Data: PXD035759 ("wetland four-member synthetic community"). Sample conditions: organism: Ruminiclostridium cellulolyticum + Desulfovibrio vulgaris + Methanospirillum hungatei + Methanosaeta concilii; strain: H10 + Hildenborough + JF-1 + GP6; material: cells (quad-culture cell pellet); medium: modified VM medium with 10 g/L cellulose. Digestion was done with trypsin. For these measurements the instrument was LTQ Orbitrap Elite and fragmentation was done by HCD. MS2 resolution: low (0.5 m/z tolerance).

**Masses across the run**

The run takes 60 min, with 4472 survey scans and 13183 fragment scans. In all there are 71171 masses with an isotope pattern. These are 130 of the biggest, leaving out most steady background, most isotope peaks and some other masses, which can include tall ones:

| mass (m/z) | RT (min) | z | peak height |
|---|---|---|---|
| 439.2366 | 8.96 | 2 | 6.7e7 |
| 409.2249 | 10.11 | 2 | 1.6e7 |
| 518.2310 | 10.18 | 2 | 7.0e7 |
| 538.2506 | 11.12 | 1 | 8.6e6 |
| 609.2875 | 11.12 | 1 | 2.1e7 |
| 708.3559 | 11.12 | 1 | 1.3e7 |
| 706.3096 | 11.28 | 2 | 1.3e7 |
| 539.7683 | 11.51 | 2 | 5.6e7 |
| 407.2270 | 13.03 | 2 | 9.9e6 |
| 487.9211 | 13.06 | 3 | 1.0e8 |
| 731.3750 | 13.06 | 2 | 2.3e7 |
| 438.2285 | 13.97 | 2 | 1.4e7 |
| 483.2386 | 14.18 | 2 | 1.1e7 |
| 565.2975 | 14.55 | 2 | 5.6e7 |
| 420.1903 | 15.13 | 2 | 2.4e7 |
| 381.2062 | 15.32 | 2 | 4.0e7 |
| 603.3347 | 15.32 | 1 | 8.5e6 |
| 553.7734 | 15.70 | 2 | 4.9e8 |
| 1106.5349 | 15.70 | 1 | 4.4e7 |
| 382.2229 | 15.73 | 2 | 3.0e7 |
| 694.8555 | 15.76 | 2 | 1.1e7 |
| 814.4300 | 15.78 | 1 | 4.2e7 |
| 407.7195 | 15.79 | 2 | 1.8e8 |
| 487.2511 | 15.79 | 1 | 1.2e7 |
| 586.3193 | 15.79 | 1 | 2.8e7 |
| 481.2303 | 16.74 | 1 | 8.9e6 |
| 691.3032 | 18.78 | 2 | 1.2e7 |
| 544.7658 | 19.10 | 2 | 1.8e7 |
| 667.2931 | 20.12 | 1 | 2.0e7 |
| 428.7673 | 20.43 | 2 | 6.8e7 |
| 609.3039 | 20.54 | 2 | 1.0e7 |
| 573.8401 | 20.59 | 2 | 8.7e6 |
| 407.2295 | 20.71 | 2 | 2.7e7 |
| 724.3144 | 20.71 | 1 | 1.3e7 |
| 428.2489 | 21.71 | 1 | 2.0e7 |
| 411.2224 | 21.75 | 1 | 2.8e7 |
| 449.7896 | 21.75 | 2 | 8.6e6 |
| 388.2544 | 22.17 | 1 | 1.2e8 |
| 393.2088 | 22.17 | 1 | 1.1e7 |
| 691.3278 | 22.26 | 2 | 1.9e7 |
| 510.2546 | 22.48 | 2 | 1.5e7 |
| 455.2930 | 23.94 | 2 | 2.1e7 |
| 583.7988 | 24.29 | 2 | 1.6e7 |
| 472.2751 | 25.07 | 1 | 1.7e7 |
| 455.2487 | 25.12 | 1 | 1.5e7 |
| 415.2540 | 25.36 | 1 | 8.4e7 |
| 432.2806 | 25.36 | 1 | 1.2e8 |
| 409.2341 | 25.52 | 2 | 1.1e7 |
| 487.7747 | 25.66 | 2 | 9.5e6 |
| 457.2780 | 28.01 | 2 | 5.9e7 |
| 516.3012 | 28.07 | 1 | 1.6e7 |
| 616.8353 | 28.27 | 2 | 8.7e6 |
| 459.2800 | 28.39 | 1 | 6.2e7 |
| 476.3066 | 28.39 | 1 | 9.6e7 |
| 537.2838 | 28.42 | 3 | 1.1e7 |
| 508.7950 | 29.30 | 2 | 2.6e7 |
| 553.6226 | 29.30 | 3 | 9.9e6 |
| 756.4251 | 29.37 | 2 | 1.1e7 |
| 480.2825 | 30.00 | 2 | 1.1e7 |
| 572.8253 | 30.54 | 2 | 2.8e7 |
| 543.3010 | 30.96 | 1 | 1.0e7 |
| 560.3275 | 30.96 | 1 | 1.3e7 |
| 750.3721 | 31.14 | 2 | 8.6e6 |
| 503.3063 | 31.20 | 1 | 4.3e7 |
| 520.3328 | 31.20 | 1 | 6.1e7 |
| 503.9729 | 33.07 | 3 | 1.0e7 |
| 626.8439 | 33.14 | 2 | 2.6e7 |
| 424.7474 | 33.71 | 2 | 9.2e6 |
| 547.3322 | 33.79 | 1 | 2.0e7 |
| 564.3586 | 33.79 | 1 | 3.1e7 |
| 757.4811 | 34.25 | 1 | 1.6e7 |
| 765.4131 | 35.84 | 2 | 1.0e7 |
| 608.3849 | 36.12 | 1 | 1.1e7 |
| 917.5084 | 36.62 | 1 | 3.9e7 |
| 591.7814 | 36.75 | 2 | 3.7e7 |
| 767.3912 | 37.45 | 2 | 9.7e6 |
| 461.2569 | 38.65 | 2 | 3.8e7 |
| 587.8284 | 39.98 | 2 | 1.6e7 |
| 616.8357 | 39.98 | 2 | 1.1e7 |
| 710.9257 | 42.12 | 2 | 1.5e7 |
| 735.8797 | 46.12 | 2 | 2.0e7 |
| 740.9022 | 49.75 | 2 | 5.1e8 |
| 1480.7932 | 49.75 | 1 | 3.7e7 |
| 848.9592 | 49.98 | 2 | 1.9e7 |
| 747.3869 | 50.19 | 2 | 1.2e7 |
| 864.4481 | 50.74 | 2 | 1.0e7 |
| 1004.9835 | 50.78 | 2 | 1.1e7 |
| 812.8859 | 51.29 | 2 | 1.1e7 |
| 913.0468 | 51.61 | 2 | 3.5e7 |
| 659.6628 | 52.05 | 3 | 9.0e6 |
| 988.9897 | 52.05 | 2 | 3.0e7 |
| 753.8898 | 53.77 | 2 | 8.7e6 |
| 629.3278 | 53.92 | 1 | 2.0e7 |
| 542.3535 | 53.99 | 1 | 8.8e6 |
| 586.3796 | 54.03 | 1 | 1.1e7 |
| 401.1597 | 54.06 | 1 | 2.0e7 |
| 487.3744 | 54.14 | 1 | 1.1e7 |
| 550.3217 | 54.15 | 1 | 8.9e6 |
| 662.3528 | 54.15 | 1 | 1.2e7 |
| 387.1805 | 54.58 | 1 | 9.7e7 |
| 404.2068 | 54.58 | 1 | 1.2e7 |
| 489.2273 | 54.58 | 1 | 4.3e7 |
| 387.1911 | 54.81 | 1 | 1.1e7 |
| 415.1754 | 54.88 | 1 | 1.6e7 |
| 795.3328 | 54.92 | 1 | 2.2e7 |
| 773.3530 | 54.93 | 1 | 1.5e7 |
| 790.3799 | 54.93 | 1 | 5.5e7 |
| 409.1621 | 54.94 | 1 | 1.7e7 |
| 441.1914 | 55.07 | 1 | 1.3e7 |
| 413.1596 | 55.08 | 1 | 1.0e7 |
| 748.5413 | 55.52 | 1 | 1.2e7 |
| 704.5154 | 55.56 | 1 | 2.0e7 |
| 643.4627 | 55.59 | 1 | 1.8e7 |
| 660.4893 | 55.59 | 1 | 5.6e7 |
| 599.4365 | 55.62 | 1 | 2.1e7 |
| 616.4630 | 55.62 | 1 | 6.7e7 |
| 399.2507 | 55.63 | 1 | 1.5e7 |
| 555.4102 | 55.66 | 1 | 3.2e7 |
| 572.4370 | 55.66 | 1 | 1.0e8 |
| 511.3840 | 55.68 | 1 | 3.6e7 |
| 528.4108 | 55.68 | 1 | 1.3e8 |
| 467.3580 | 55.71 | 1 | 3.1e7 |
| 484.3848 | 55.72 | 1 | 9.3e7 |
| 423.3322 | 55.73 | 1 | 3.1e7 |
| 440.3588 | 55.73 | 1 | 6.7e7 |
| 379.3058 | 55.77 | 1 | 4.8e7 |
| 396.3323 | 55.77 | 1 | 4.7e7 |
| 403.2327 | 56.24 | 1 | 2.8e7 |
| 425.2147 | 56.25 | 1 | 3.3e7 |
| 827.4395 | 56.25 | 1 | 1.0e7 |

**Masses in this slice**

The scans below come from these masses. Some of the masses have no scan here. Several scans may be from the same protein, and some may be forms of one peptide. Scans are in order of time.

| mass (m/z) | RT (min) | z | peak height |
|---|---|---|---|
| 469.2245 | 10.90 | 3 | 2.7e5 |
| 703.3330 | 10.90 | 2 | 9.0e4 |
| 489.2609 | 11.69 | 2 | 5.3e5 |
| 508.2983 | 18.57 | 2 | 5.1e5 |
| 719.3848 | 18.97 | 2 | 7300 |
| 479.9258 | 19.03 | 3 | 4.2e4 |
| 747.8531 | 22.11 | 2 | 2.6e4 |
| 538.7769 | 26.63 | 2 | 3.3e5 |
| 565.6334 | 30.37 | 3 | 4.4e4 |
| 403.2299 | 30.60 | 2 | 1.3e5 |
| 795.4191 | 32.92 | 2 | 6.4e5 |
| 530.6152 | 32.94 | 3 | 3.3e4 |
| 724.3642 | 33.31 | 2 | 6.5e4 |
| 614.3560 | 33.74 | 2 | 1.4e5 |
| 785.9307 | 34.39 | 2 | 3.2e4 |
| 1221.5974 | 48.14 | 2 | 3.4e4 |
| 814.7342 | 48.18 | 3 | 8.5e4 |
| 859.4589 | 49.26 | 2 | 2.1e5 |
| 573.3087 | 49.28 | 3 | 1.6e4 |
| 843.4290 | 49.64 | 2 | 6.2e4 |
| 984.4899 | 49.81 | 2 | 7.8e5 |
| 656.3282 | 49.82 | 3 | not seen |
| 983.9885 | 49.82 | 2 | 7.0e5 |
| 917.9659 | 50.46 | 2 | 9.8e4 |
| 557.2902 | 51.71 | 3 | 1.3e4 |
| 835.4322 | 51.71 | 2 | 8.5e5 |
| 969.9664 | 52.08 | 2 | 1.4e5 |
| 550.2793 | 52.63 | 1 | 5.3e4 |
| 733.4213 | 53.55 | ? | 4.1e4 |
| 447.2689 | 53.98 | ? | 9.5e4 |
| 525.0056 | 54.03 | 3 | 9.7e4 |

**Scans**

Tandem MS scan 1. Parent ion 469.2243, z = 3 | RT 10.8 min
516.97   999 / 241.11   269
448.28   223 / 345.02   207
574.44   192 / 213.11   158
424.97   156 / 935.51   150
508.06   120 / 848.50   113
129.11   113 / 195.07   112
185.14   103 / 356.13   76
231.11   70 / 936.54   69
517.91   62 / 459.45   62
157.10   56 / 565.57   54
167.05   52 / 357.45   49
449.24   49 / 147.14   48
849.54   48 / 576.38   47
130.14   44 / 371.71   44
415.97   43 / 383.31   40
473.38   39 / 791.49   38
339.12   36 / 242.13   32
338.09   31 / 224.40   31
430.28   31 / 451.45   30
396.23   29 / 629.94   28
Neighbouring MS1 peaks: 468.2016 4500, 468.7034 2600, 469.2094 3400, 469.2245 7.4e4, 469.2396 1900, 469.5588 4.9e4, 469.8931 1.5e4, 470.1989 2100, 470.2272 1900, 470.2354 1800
Shortlist:
* EEDPSGSQKPGFK (very high)
Source protein: Minor structural GP20 protein (Ccel_3045, B8I905)
Interpreted peaks: {"147.14": "y1", "448.28": "y4", "576.38": "y5", "791.49": "y7", "396.23": "y7(2+)", "848.50": "y8", "424.97": "y8(2+)", "935.51": "y9", "516.97": "y10(2+)", "345.02": "y10(3+)", "574.44": "y11(2+)", "129.11": "y1-H2O", "430.28": "y4-H2O", "508.06": "y10-H2O(2+)", "241.11": "b2-H2O", "356.13": "b3-H2O", "231.11": "a2", "449.24": "y4+i", "849.54": "y8+i", "936.54": "y9+i"}

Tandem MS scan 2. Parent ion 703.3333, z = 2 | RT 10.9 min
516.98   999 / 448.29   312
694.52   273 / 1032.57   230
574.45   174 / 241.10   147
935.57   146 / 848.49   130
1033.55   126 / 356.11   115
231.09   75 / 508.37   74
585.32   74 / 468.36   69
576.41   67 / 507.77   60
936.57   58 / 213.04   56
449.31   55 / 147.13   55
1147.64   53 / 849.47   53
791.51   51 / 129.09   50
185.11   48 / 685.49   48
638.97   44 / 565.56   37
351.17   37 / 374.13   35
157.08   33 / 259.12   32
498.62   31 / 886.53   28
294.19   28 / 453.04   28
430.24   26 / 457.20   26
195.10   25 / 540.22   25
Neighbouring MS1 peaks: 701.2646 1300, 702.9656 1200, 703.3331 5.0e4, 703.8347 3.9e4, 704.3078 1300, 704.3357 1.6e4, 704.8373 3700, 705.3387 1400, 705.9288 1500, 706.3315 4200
Same neutral mass as scan 1, in a different charge state and at about the same time. The peaks in common include scan 1's y1, y4, y5, y7, y8, y9, y10(2+) and y11(2+).
Shortlist:
* EEDPSGSQKPGFK (very high)
Source protein: Minor structural GP20 protein (Ccel_3045, B8I905)
Interpreted peaks: {"147.13": "y1", "294.19": "y2", "351.17": "y3", "448.29": "y4", "576.41": "y5", "791.51": "y7", "848.49": "y8", "935.57": "y9", "468.36": "y9(2+)", "1032.57": "y10", "516.98": "y10(2+)", "1147.64": "y11", "574.45": "y11(2+)", "638.97": "y12(2+)", "259.12": "b2", "374.13": "b3", "129.09": "y1-H2O", "430.24": "y4-H2O", "507.77": "y10-H2O(2+)", "241.10": "b2-H2O", "356.11": "b3-H2O", "540.22": "b5-H2O", "231.09": "a2", "694.52": "parent-H2O(2+)", "449.31": "y4+i", "849.47": "y8+i", "936.57": "y9+i", "1033.55": "y10+i"}

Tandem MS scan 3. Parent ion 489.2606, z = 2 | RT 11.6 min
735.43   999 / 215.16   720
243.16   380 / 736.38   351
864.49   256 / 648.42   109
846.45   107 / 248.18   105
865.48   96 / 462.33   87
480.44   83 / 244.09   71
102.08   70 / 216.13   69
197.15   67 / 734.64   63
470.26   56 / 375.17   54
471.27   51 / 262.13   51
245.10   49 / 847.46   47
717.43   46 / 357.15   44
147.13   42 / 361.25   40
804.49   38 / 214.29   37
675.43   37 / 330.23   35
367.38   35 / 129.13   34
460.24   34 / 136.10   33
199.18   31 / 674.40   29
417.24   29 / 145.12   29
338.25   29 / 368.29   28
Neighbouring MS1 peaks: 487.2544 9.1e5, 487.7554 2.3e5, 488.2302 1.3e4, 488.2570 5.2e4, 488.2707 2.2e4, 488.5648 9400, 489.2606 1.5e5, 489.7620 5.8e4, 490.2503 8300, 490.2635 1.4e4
Shortlist:
* LESGETITK (very high)
Source protein: Single-strand binding protein/Primosomal replication protein n (Ccel_1522, B8I248)
Interpreted peaks: {"147.13": "y1", "248.18": "y2", "361.25": "y3", "462.33": "y4", "648.42": "y6", "735.43": "y7", "864.49": "y8", "243.16": "b2", "330.23": "b3", "129.13": "y1-H2O", "717.43": "y7-H2O", "846.45": "y8-H2O", "215.16": "a2", "480.44": "parent-H2O(2+)", "736.38": "y7+i", "865.48": "y8+i"}

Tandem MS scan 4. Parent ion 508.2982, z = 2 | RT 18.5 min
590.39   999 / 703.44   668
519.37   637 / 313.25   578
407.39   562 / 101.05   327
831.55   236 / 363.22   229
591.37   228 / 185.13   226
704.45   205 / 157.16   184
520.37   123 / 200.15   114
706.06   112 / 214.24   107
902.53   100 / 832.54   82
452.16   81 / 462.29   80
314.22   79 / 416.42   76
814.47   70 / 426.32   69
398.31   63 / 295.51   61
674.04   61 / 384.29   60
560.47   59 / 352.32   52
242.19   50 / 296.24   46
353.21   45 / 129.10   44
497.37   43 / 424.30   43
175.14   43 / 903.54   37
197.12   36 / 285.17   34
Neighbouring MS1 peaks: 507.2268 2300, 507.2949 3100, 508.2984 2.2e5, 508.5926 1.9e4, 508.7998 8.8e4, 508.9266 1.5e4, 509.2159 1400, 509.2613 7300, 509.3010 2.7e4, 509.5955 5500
Shortlist:
* LAQIAGVSTR (very high)
Source protein: Transcriptional regulator, MerR family (Ccel_1781, B8I2Y9)
Interpreted peaks: {"175.14": "y1", "363.22": "y3", "462.29": "y4", "519.37": "y5", "590.39": "y6", "703.44": "y7", "352.32": "y7(2+)", "831.55": "y8", "416.42": "y8(2+)", "902.53": "y9", "452.16": "y9(2+)", "185.13": "b2", "313.25": "b3", "426.32": "b4", "497.37": "b5", "814.47": "y8-NH3", "407.39": "y8-H2O(2+)", "296.24": "b3-NH3", "285.17": "a3", "398.31": "a4", "157.16": "a2 or y1-H2O", "520.37": "y5+i", "591.37": "y6+i", "704.45": "y7+i", "832.54": "y8+i", "903.54": "y9+i"}

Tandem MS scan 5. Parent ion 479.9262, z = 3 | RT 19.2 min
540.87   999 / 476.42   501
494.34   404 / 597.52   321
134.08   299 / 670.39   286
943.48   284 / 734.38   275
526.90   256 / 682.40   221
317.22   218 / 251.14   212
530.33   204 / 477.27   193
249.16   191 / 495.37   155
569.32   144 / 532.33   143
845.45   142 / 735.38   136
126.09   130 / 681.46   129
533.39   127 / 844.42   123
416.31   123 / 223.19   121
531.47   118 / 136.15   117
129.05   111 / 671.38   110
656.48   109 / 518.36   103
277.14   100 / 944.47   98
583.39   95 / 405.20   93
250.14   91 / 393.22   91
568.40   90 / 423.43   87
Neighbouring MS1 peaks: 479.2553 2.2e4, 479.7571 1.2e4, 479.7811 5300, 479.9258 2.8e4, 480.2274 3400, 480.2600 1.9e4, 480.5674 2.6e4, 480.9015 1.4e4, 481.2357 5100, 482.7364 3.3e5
Shortlist:
* HIAATPIGM[+15.9949]NVAAR (very high)
Source protein: Fluoroacetyl-CoA-specific thioesterase-like domain-containing protein (Ccel_0086, B8I4C0)
Interpreted peaks: {"317.22": "y3", "416.31": "y4", "530.33": "y5", "734.38": "y7", "251.14": "b2", "126.09": "b2(2+)", "393.22": "b4", "494.34": "b5", "223.19": "a2", "495.37": "b5+i", "735.38": "y7+i"}

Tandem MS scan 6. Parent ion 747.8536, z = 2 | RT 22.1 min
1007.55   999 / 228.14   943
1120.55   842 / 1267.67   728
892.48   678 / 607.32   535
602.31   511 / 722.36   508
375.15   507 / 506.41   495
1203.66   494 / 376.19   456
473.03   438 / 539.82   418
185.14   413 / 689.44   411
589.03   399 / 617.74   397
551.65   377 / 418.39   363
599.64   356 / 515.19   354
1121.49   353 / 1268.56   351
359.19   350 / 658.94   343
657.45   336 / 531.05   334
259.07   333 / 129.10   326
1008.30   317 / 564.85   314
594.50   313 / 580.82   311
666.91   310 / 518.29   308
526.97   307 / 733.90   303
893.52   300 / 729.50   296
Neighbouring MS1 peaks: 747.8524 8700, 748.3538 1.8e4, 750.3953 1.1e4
Shortlist:
* VQM[+15.9949]LDGIDTEETK (very high)
Source protein: Polyribonucleotide nucleotidyltransferase (pnp, B8I2R5)
Interpreted peaks: {"506.41": "y4", "607.32": "y5", "722.36": "y6", "418.39": "y7(2+)", "892.48": "y8", "1007.55": "y9", "1120.55": "y10", "1267.67": "y11", "228.14": "b2", "375.15": "b3", "129.10": "y1-H2O", "893.52": "y8+i", "1121.49": "y10+i", "1268.56": "y11+i"}

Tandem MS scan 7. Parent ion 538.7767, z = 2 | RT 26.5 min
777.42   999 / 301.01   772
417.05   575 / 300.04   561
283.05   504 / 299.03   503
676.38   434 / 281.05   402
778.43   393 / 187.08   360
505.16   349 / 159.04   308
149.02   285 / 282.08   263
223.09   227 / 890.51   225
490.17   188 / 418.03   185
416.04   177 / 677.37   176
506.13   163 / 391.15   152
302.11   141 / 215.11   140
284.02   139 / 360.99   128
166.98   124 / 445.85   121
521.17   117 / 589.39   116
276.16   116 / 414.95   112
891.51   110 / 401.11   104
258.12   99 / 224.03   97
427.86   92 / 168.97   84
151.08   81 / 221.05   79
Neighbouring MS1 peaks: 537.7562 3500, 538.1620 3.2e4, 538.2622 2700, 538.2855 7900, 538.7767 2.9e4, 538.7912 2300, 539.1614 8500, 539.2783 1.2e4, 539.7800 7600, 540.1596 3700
Shortlist:
* DAITSVVDQ[+0.9840]K (very high)
Source protein: cellulase (Ccel_2162, B8I471)
Interpreted peaks: {"276.16": "y2", "391.15": "y3", "490.17": "y4", "589.39": "y5", "676.38": "y6", "777.42": "y7", "890.51": "y8", "445.85": "y8(2+)", "187.08": "b2", "300.04": "b3", "401.11": "b4", "258.12": "y2-H2O", "168.97": "b2-H2O", "159.04": "a2", "677.37": "y6+i", "778.43": "y7+i", "891.51": "y8+i"}

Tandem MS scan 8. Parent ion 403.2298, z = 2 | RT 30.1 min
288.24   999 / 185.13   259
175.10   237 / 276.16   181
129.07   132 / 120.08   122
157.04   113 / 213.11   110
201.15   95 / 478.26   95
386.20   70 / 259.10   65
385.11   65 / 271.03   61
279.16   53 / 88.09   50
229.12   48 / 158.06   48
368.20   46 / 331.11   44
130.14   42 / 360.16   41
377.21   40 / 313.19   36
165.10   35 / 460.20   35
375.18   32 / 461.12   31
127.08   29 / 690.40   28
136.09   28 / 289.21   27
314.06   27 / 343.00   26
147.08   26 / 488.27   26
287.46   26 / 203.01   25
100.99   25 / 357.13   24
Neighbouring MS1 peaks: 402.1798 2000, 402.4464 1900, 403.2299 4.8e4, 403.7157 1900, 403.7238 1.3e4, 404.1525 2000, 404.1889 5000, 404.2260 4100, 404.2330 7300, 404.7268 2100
Shortlist: none found

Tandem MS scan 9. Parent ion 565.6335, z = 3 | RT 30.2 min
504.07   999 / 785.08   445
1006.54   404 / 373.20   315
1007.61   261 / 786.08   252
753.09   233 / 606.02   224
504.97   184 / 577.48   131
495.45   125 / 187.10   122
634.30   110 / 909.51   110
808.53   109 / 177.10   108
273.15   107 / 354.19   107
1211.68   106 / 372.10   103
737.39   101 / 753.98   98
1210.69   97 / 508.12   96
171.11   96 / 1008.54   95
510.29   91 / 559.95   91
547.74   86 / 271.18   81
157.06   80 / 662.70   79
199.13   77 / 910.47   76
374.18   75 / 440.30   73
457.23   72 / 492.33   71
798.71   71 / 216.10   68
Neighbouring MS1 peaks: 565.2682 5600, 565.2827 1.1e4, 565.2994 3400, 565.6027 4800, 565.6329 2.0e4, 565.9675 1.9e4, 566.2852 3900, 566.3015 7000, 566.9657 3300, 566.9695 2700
Shortlist:
* VGNTIGFPTANIHPEK (very high)
Source protein: Riboflavin biosynthesis protein (Ccel_0461, B8I6F1)
Interpreted peaks: {"373.20": "y3", "510.29": "y4", "737.39": "y6", "808.53": "y7", "909.51": "y8", "1006.54": "y9", "504.07": "y9(2+)", "577.48": "y10(2+)", "1210.69": "y11", "606.02": "y11(2+)", "662.70": "y12(2+)", "798.71": "y15(2+)", "157.06": "b2", "271.18": "b3", "372.10": "b4", "492.33": "y4-H2O", "354.19": "b4-H2O", "457.23": "a5", "187.10": "y3(2+) or b4(2+)", "559.95": "parent-H2O(3+)", "374.18": "y3+i", "910.47": "y8+i", "1007.61": "y9+i"}

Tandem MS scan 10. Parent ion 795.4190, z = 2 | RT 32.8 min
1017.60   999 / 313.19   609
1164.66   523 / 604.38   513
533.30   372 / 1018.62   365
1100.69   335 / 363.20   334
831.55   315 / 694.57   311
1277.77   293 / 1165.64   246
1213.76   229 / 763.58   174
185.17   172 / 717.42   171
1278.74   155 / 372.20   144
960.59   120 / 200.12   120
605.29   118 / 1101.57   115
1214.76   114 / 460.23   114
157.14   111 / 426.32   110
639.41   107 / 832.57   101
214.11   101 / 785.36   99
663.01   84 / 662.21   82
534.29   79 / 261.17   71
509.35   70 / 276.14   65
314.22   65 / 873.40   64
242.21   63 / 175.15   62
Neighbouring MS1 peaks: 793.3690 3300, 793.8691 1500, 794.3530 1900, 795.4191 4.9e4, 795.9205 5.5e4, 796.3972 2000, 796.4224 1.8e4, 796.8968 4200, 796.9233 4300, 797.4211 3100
Shortlist:
* IAQLM[+15.9949]GENIAGLSTR (very high)
Source protein: Alcohol dehydrogenase, iron-containing (DVU_2405, Q729E6, Nitratidesulfovibrio vulgaris)
Interpreted peaks: {"175.15": "y1", "276.14": "y2", "363.20": "y3", "533.30": "y5", "604.38": "y6", "717.42": "y7", "831.55": "y8", "960.59": "y9", "1017.60": "y10", "509.35": "y10(2+)", "1164.66": "y11", "1277.77": "y12", "639.41": "y12(2+)", "185.17": "b2", "313.19": "b3", "426.32": "b4", "873.40": "b8", "694.57": "y13-H2O(2+)", "157.14": "a2 or y1-H2O", "534.29": "y5+i", "605.29": "y6+i", "832.57": "y8+i", "1018.62": "y10+i", "1165.64": "y11+i", "1278.74": "y12+i"}

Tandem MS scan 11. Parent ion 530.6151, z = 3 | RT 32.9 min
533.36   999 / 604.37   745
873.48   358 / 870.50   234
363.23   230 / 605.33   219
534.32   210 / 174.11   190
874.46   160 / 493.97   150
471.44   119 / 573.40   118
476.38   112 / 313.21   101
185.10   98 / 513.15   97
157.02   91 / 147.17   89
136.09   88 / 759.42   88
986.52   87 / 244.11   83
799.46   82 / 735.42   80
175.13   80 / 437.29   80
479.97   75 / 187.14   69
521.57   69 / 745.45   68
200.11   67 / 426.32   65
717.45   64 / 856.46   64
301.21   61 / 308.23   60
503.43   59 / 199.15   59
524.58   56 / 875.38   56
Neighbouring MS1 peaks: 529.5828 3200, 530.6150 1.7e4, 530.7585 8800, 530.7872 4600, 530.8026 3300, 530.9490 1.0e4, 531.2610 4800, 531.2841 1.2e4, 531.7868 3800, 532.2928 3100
Same neutral mass as scan 10, in a different charge state and at about the same time. Recurring here: that scan's b2, b3, b4, b8, y3, y5, y6 and y7.
Shortlist:
* IAQLM[+15.9949]GENIAGLSTR (very high)
Source protein: Alcohol dehydrogenase, iron-containing (DVU_2405, Q729E6, Nitratidesulfovibrio vulgaris)
Interpreted peaks: {"363.23": "y3", "476.38": "y4", "533.36": "y5", "604.37": "y6", "717.45": "y7", "185.10": "b2", "313.21": "b3", "426.32": "b4", "573.40": "b5", "759.42": "b7", "873.48": "b8", "437.29": "b8(2+)", "986.52": "b9", "493.97": "b9(2+)", "856.46": "b8-NH3", "534.32": "y5+i", "605.33": "y6+i", "874.46": "b8+i"}

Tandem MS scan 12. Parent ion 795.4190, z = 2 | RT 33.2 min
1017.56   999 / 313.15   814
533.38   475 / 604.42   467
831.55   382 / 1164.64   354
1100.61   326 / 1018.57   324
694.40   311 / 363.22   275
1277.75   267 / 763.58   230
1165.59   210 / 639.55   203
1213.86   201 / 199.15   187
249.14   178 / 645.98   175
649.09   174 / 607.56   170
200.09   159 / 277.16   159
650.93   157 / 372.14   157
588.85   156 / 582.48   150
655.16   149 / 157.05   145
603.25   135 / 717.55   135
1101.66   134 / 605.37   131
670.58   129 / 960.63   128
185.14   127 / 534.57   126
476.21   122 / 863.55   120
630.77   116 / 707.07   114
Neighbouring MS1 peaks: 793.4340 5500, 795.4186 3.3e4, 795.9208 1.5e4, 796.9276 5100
Same precursor as scan 10 and at about the same time. The peaks in common include scan 10's y6, y7, y8, y9, y10, y11, y12 and y12(2+).
Shortlist:
* IAQLM[+15.9949]GENIAGLSTR (very high)
Source protein: Alcohol dehydrogenase, iron-containing (DVU_2405, Q729E6, Nitratidesulfovibrio vulgaris)
Interpreted peaks: {"363.22": "y3", "476.21": "y4", "533.38": "y5", "604.42": "y6", "717.55": "y7", "831.55": "y8", "960.63": "y9", "1017.56": "y10", "1164.64": "y11", "1277.75": "y12", "639.55": "y12(2+)", "185.14": "b2", "313.15": "b3", "694.40": "y13-H2O(2+)", "534.57": "y5+i", "605.37": "y6+i", "1018.57": "y10+i", "1165.59": "y11+i"}

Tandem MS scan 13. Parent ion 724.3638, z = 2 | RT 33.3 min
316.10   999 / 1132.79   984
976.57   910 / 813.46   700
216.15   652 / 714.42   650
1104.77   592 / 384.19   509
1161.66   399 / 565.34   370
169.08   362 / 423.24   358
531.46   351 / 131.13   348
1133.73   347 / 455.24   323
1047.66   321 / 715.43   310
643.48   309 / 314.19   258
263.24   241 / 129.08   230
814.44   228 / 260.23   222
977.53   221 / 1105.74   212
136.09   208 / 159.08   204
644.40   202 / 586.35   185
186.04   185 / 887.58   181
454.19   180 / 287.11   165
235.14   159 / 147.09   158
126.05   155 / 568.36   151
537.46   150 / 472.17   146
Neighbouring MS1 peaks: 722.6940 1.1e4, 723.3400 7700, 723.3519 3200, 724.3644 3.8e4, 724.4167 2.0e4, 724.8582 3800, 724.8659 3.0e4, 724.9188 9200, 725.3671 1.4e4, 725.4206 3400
Shortlist:
* SAGANAYVAGYYLK (very high)
Source protein: SIMPL domain-containing protein (MCON_1476, F4BTC7, Methanothrix soehngenii)
Interpreted peaks: {"147.09": "y1", "260.23": "y2", "423.24": "y3", "586.35": "y4", "643.48": "y5", "714.42": "y6", "813.46": "y7", "976.57": "y8", "1047.66": "y9", "1161.66": "y10", "159.08": "b2", "216.15": "b3", "287.11": "b4", "472.17": "b6", "129.08": "y1-H2O", "568.36": "y4-H2O", "384.19": "b5-NH3", "454.19": "b6-H2O", "455.24": "b6-NH3", "131.13": "a2", "136.09": "Imm-Y", "814.44": "y7+i", "977.53": "y8+i"}

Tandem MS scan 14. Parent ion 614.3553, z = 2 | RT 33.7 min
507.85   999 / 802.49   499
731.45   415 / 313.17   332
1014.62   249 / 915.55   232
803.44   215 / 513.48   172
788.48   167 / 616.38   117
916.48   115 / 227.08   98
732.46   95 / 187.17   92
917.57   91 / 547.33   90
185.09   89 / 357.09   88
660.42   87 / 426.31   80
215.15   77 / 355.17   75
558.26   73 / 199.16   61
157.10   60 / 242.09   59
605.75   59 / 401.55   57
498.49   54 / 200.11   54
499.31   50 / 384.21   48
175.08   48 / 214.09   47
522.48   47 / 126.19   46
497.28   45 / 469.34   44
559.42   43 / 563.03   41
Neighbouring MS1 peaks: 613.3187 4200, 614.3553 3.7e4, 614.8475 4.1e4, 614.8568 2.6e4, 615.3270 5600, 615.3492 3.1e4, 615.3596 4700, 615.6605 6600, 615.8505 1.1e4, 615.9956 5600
Shortlist:
* LAQLAN[+0.9840]GSALIR (very high)
Source protein: Polyribonucleotide nucleotidyltransferase (pnp, B8I2R5)
Interpreted peaks: {"175.08": "y1", "559.42": "y5", "616.38": "y6", "731.45": "y7", "802.49": "y8", "915.55": "y9", "522.48": "y10(2+)", "185.09": "b2", "313.17": "b3", "426.31": "b4", "497.28": "b5", "384.21": "y3-NH3", "513.48": "y10-H2O(2+)", "469.34": "a5", "732.46": "y7+i", "803.44": "y8+i", "916.48": "y9+i"}

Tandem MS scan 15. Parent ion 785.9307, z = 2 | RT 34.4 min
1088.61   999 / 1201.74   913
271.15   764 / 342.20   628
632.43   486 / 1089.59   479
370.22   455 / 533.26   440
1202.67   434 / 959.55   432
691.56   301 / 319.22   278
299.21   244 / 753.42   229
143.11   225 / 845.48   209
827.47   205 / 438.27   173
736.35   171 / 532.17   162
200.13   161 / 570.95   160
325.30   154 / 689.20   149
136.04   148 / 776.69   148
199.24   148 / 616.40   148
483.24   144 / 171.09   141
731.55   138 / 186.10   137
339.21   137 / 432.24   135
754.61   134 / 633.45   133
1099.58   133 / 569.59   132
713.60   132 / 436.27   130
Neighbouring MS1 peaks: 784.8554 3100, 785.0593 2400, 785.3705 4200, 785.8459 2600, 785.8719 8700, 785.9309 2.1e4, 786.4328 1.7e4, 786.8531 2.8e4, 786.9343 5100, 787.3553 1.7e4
Shortlist:
* VGNVIENNVVTISGR (very high)
Source protein: Single-strand binding protein/Primosomal replication protein n (Ccel_1522, B8I248)
Interpreted peaks: {"319.22": "y3", "432.24": "y4", "533.26": "y5", "632.43": "y6", "731.55": "y7", "845.48": "y8", "959.55": "y9", "1088.61": "y10", "1201.74": "y11", "736.35": "y14(2+)", "271.15": "b3", "370.22": "b4", "483.24": "b5", "827.47": "y8-H2O", "342.20": "a4", "633.45": "y6+i", "1089.59": "y10+i", "1202.67": "y11+i"}

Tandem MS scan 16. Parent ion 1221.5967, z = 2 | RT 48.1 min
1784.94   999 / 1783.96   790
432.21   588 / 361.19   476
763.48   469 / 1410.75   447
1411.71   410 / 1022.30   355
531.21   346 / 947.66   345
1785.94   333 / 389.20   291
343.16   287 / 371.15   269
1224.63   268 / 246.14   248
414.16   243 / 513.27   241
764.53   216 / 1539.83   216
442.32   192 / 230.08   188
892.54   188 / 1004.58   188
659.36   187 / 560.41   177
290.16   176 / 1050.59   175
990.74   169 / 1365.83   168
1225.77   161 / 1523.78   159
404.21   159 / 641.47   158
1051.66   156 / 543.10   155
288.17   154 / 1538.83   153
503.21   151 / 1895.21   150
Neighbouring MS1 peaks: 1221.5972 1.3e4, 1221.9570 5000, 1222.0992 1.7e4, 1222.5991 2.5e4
Shortlist:
* AASMAVQPYIGESSSTVGTMIDVK (high)
Source protein: Fluoroacetyl-CoA-specific thioesterase-like domain-containing protein (Ccel_0086, B8I4C0)
Interpreted peaks: {"246.14": "y2", "763.48": "y7", "1050.59": "y10", "1224.63": "y12", "1410.75": "y14", "1523.78": "y15", "1783.96": "y17", "892.54": "y17(2+)", "230.08": "b3", "432.21": "b5", "531.21": "b6", "659.36": "b7", "947.66": "y18-H2O(2+)", "414.16": "b5-H2O", "513.27": "b6-H2O", "641.47": "b7-H2O", "404.21": "a5", "503.21": "a6", "1004.58": "a10", "343.16": "b4-H2O or y3-H2O", "361.19": "y3 or b4", "764.53": "y7+i", "1225.77": "y12+i", "1411.71": "y14+i", "1784.94": "y17+i"}

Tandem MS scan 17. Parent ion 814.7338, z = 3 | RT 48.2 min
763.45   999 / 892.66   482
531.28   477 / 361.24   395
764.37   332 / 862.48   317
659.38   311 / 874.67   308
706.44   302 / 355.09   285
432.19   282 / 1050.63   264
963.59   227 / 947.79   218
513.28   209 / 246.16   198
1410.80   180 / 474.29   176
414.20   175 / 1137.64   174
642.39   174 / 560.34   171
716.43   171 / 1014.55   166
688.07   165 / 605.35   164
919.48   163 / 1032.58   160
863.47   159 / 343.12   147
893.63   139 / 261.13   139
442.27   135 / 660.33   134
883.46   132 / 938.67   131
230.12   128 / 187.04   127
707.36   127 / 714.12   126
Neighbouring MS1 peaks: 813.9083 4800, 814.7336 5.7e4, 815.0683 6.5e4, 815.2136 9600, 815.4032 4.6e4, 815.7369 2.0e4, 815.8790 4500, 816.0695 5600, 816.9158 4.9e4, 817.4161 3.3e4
Same neutral mass as scan 16, in a different charge state and at about the same time. The peaks in common include that scan's b5, b6, b7, y2, y7, y10, y14 and y17(2+).
Shortlist:
* AASMAVQPYIGESSSTVGTMIDVK (very high)
Source protein: Fluoroacetyl-CoA-specific thioesterase-like domain-containing protein (Ccel_0086, B8I4C0)
Interpreted peaks: {"246.16": "y2", "474.29": "y4", "605.35": "y5", "706.44": "y6", "763.45": "y7", "862.48": "y8", "963.59": "y9", "1050.63": "y10", "1137.64": "y11", "1410.80": "y14", "892.66": "y17(2+)", "230.12": "b3", "432.19": "b5", "531.28": "b6", "659.38": "b7", "919.48": "b9", "883.46": "y17-H2O(2+)", "414.20": "b5-H2O", "513.28": "b6-H2O", "642.39": "b7-NH3", "1014.55": "b10-H2O", "688.07": "b14-H2O(2+)", "343.12": "b4-H2O or y3-H2O", "361.24": "y3 or b4", "660.33": "b7+i", "707.36": "y6+i", "764.37": "y7+i", "863.47": "y8+i"}

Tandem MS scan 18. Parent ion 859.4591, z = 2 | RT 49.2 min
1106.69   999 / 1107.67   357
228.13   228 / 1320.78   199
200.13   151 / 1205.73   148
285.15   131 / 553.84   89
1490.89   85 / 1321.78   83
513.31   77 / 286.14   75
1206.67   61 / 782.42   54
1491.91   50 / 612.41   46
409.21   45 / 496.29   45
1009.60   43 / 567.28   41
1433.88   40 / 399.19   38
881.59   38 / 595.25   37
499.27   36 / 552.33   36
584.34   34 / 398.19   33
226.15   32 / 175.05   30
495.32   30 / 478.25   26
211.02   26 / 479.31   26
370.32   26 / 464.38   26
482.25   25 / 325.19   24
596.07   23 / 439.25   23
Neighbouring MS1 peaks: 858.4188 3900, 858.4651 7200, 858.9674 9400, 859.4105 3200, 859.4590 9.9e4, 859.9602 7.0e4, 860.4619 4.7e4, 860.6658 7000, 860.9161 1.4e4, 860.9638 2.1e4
Shortlist:
* NLGLDVPQVTELTYR (very high)
Source protein: ABC transporter related (Ccel_0789, B8I810)
Interpreted peaks: {"175.05": "y1", "439.25": "y3", "552.33": "y4", "782.42": "y6", "881.59": "y7", "1106.69": "y9", "553.84": "y9(2+)", "1205.73": "y10", "1320.78": "y11", "1433.88": "y12", "1490.89": "y13", "228.13": "b2", "285.15": "b3", "398.19": "b4", "513.31": "b5", "612.41": "b6", "495.32": "b5-H2O", "496.29": "b5-NH3", "595.25": "b6-NH3", "200.13": "a2", "370.32": "a4", "584.34": "a6", "1107.67": "y9+i", "1206.67": "y10+i", "1321.78": "y11+i", "1491.91": "y13+i"}

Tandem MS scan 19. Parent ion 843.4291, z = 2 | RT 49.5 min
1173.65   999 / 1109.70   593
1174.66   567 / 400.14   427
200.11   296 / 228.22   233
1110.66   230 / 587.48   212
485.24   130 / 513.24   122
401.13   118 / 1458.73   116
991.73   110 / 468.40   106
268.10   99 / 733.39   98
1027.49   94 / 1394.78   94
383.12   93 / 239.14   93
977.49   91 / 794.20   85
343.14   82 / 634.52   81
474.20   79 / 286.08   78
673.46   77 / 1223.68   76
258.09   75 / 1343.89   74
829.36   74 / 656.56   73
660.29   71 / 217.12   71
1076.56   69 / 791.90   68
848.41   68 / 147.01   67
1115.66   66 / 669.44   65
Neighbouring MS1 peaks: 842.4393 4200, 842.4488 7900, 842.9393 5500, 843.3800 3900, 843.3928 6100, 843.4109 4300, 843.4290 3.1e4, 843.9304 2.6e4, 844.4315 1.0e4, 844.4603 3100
Shortlist:
* NIDGLPVEDAM[+15.9949]NLLR (very high)
Source protein: Large ribosomal subunit protein uL22 (rplV, Q72CH5, Nitratidesulfovibrio vulgaris)
Interpreted peaks: {"733.39": "y6", "848.41": "y7", "977.49": "y8", "1076.56": "y9", "1173.65": "y10", "587.48": "y10(2+)", "1458.73": "y13", "228.22": "b2", "343.14": "b3", "400.14": "b4", "513.24": "b5", "383.12": "b4-NH3", "200.11": "a2", "485.24": "a5", "1174.66": "y10+i"}

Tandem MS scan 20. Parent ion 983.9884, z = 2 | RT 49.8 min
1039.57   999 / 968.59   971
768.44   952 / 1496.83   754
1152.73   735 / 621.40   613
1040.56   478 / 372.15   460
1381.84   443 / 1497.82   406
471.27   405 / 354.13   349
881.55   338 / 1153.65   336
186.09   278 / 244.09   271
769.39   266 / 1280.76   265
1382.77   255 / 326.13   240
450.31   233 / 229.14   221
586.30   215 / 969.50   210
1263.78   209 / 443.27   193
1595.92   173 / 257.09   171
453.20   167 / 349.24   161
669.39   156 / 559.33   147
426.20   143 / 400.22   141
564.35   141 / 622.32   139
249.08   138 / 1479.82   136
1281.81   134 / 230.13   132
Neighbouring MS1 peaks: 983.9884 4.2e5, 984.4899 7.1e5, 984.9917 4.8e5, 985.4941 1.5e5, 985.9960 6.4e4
Shortlist:
* GAGADVDTQLASIFGNTTTK (very high)
Source protein: Minor structural GP20 protein (Ccel_3045, B8I905)
Interpreted peaks: {"349.24": "y3", "450.31": "y4", "564.35": "y5", "621.40": "y6", "768.44": "y7", "881.55": "y8", "968.59": "y9", "1039.57": "y10", "1152.73": "y11", "1280.76": "y12", "1381.84": "y13", "1496.83": "y14", "1595.92": "y15", "186.09": "b3", "257.09": "b4", "372.15": "b5", "471.27": "b6", "586.30": "b7", "1263.78": "y12-NH3", "1479.82": "y14-NH3", "354.13": "b5-H2O", "453.20": "b6-H2O", "669.39": "b8-H2O", "229.14": "a4", "443.27": "a6", "622.32": "y6+i", "769.39": "y7+i", "969.50": "y9+i", "1040.56": "y10+i", "1153.65": "y11+i", "1281.81": "y12+i", "1382.77": "y13+i", "1497.82": "y14+i"}

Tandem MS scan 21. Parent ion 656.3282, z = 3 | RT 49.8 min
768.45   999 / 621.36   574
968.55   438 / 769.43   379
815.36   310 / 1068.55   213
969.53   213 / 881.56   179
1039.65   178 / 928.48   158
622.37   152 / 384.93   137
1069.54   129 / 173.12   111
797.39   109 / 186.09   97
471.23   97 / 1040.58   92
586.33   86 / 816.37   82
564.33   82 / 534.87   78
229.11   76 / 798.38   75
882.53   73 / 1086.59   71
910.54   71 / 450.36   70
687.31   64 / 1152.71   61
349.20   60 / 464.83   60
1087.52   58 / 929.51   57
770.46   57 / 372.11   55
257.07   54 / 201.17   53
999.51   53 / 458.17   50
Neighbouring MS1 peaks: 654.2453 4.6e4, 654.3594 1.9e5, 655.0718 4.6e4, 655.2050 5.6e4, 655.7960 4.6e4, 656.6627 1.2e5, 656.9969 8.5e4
Same neutral mass as scan 20, in a different charge state and at about the same time. Shared peaks include scan 20's y4, y5, y6, y7, y8, y9, y10 and y11.
Shortlist:
* GAGADVDTQLASIFGNTTTK (very high)
Source protein: Minor structural GP20 protein (Ccel_3045, B8I905)
Interpreted peaks: {"349.20": "y3", "450.36": "y4", "564.33": "y5", "621.36": "y6", "768.45": "y7", "384.93": "y7(2+)", "881.56": "y8", "968.55": "y9", "1039.65": "y10", "1152.71": "y11", "186.09": "b3", "257.07": "b4", "372.11": "b5", "471.23": "b6", "586.33": "b7", "687.31": "b8", "815.36": "b9", "928.48": "b10", "464.83": "b10(2+)", "999.51": "b11", "1086.59": "b12", "797.39": "b9-H2O", "910.54": "b10-H2O", "1068.55": "b12-H2O", "534.87": "b12-H2O(2+)", "229.11": "a4", "622.37": "y6+i", "769.43": "y7+i", "816.37": "b9+i", "929.51": "b10+i", "969.53": "y9+i", "1040.58": "y10+i", "1069.54": "b12-H2O+i", "1087.52": "b12+i"}

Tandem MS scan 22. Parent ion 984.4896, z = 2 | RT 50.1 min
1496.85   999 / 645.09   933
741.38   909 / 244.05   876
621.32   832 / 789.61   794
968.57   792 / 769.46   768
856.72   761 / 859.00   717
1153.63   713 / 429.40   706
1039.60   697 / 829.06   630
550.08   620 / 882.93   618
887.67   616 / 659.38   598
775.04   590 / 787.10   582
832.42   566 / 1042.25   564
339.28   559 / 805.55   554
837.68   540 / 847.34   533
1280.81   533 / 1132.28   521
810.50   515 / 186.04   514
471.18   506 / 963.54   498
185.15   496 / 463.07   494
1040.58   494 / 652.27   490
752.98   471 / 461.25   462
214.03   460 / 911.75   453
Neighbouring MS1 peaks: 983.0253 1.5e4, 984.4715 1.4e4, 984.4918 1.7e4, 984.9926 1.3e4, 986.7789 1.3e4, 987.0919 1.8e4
Shortlist:
* GAGADVDTQLASIFGNTTTK via the M+1 peak (moderate)
Source protein: Minor structural GP20 protein (Ccel_3045, B8I905), if the peptide is right
Interpreted peaks: {"621.32": "y6", "968.57": "y9", "1039.60": "y10", "1280.81": "y12", "1496.85": "y14", "186.04": "b3", "471.18": "b6", "1040.58": "y10+i"}

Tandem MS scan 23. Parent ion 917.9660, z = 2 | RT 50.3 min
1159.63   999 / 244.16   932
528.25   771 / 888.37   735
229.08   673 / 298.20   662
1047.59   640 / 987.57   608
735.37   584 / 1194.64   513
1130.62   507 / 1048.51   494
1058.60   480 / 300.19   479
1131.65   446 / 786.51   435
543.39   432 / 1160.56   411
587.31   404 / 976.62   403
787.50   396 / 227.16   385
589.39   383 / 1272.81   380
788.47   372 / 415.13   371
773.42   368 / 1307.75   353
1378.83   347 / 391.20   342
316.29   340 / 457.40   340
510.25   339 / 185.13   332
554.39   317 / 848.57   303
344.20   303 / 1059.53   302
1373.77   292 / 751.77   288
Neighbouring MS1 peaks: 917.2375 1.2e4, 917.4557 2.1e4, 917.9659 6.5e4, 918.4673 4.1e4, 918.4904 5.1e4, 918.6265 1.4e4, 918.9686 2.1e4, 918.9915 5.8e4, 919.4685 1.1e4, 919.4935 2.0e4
Shortlist:
* LDVEALM[+15.9949]AQINTEFPK (very high)
Source protein: Minor structural GP20 protein (Ccel_3045, B8I905)
Interpreted peaks: {"244.16": "y2", "391.20": "y3", "735.37": "y6", "848.57": "y7", "976.62": "y8", "1047.59": "y9", "1194.64": "y10", "1307.75": "y11", "1378.83": "y12", "229.08": "b2", "457.40": "b4", "528.25": "b5", "987.57": "b9", "510.25": "b5-H2O", "300.19": "a3", "1048.51": "y9+i"}

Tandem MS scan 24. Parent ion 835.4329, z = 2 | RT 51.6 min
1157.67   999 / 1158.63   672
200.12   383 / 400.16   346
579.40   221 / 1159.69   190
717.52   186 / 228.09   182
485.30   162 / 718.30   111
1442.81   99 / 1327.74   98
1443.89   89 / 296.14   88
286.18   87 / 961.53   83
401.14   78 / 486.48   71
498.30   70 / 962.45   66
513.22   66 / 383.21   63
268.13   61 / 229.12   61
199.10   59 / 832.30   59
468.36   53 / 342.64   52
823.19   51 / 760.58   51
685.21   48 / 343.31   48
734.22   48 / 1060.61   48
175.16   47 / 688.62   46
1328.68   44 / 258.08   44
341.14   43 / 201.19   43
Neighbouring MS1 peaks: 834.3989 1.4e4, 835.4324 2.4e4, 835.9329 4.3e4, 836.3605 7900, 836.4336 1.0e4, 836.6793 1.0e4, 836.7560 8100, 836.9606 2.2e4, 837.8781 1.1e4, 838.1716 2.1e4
Compared with scan 19, this peptide measures about 15.99 Da lighter. The peaks in common include that scan's b2, b3, b4 and b5. Moved by the same mass: scan 19's y6 to 717.52, y7 to 832.30, y8 to 961.53, y9 to 1060.61, y10 to 1157.67.
Shortlist:
* NIDGLPVEDAMNLLR (very high)
Source protein: Large ribosomal subunit protein uL22 (rplV, Q72CH5, Nitratidesulfovibrio vulgaris)
Interpreted peaks: {"175.16": "y1", "717.52": "y6", "832.30": "y7", "961.53": "y8", "1060.61": "y9", "1157.67": "y10", "579.40": "y10(2+)", "1327.74": "y12", "1442.81": "y13", "228.09": "b2", "343.31": "b3", "400.16": "b4", "513.22": "b5", "498.30": "y4-NH3", "200.12": "a2", "485.30": "a5", "1158.63": "y10+i", "1328.68": "y12+i", "1443.89": "y13+i"}

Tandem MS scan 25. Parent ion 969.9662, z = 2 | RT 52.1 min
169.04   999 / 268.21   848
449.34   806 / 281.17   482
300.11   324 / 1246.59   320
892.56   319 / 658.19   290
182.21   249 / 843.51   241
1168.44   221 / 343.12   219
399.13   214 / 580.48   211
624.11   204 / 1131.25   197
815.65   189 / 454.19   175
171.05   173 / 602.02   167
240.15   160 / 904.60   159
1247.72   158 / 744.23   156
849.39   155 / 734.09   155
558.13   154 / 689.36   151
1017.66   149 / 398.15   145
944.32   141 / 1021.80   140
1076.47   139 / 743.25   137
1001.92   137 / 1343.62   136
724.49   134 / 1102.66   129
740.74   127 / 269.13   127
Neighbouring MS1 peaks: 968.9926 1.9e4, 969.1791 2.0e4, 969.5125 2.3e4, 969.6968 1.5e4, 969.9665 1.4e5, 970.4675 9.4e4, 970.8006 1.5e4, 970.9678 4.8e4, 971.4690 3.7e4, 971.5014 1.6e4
Shortlist:
* GLVQNYGGDLNDLMPAVY (very high)
Source protein: cellulase (Ccel_2162, B8I471)
Interpreted peaks: {"182.21": "y1", "281.17": "y2", "449.34": "y4", "580.48": "y5", "171.05": "b2", "398.15": "b4", "904.60": "b9", "1017.66": "b10", "1246.59": "b12", "658.19": "b6-NH3", "1247.72": "b12+i"}

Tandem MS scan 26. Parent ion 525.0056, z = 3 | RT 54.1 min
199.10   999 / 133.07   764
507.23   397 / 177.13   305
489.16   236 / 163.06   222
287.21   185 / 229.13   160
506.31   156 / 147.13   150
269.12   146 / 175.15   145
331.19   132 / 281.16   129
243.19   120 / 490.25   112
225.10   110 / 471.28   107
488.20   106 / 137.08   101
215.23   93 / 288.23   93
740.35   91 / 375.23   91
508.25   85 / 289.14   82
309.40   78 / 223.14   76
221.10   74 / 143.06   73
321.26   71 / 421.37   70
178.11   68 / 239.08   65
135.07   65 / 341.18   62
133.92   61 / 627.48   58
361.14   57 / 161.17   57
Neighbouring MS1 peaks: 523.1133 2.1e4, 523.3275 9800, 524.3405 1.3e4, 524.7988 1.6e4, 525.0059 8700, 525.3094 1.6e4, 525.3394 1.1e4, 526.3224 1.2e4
Shortlist: no confident match

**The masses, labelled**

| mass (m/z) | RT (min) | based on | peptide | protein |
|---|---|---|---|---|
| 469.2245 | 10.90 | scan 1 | EEDPSGSQKPGFK | Minor structural GP20 protein (B8I905) |
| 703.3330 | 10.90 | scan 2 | EEDPSGSQKPGFK | Minor structural GP20 protein (B8I905) |
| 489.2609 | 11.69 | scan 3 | LESGETITK | Single-strand binding protein/Primosomal replication protein n (B8I248) |
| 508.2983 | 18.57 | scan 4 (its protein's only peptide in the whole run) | LAQIAGVSTR | Transcriptional regulator, MerR family (B8I2Y9) (rests on one peptide) |
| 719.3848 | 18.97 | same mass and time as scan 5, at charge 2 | HIAATPIGM[+15.9949]NVAAR | Fluoroacetyl-CoA-specific thioesterase-like domain-containing protein (B8I4C0) |
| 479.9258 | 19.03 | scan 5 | HIAATPIGM[+15.9949]NVAAR | Fluoroacetyl-CoA-specific thioesterase-like domain-containing protein (B8I4C0) |
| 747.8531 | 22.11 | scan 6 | VQM[+15.9949]LDGIDTEETK | pnp |
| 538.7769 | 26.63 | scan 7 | DAITSVVDQ[+0.9840]K | cellulase (B8I471) |
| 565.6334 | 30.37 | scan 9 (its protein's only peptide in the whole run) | VGNTIGFPTANIHPEK | Riboflavin biosynthesis protein (B8I6F1) (rests on one peptide) |
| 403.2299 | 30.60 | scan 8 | unknown | - |
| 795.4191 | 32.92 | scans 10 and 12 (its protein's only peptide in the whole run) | IAQLM[+15.9949]GENIAGLSTR | Alcohol dehydrogenase, iron-containing (Q729E6) (rests on one peptide) |
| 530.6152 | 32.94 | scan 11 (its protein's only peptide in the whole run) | IAQLM[+15.9949]GENIAGLSTR | Alcohol dehydrogenase, iron-containing (Q729E6) (rests on one peptide) |
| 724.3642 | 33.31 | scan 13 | SAGANAYVAGYYLK | SIMPL domain-containing protein (F4BTC7) |
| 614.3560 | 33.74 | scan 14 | LAQLAN[+0.9840]GSALIR | pnp |
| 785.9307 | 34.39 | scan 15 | VGNVIENNVVTISGR | Single-strand binding protein/Primosomal replication protein n (B8I248) |
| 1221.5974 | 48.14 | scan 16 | AASMAVQPYIGESSSTVGTMIDVK | Fluoroacetyl-CoA-specific thioesterase-like domain-containing protein (B8I4C0) |
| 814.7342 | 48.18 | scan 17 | AASMAVQPYIGESSSTVGTMIDVK | Fluoroacetyl-CoA-specific thioesterase-like domain-containing protein (B8I4C0) |
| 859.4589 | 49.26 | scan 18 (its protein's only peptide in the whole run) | NLGLDVPQVTELTYR | ABC transporter related (B8I810) (rests on one peptide) |
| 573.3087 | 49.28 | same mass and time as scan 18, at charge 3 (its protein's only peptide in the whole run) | NLGLDVPQVTELTYR | ABC transporter related (B8I810) (rests on one peptide) |
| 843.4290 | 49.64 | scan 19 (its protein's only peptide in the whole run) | NIDGLPVEDAM[+15.9949]NLLR | rplV (rests on one peptide) |
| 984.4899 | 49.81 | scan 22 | GAGADVDTQLASIFGNTTTK via the M+1 peak (uncertain) | Minor structural GP20 protein (B8I905), if the peptide is right |
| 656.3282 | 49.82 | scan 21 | GAGADVDTQLASIFGNTTTK | Minor structural GP20 protein (B8I905) |
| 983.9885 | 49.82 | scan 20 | GAGADVDTQLASIFGNTTTK | Minor structural GP20 protein (B8I905) |
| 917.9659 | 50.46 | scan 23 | LDVEALM[+15.9949]AQINTEFPK | Minor structural GP20 protein (B8I905) |
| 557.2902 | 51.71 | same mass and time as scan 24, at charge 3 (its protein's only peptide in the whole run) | NIDGLPVEDAMNLLR | rplV (rests on one peptide) |
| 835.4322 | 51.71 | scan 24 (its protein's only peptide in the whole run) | NIDGLPVEDAMNLLR | rplV (rests on one peptide) |
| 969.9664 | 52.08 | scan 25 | GLVQNYGGDLNDLMPAVY | cellulase (B8I471) |
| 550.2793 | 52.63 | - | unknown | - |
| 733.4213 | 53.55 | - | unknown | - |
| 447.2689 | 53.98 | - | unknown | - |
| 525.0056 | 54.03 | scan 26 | unknown | - |

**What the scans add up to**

- Scans 1, 2, 20, 21 and 23: 3 peptides of Minor structural GP20 protein (Ccel_3045, B8I905). These scans cover residues 18-33, 154-166 and 174-193 of its 193 residues. Scan 22 may belong here too.
- Scans 3 and 15: 2 peptides of Single-strand binding protein/Primosomal replication protein n (Ccel_1522, B8I248). These scans cover residues 2-16 and 186-194 of its 226 residues.
- Scans 5, 16 and 17: 2 peptides of Fluoroacetyl-CoA-specific thioesterase-like domain-containing protein (Ccel_0086, B8I4C0). These scans cover residues 44-81 of its 130 residues.
- Scans 6 and 14: 2 peptides of Polyribonucleotide nucleotidyltransferase (pnp, B8I2R5). These scans cover residues 21-32 and 359-371 of its 703 residues.
- Scans 7 and 25: 2 peptides of cellulase (Ccel_2162, B8I471). These scans cover residues 281-298 and 377-386 of its 436 residues.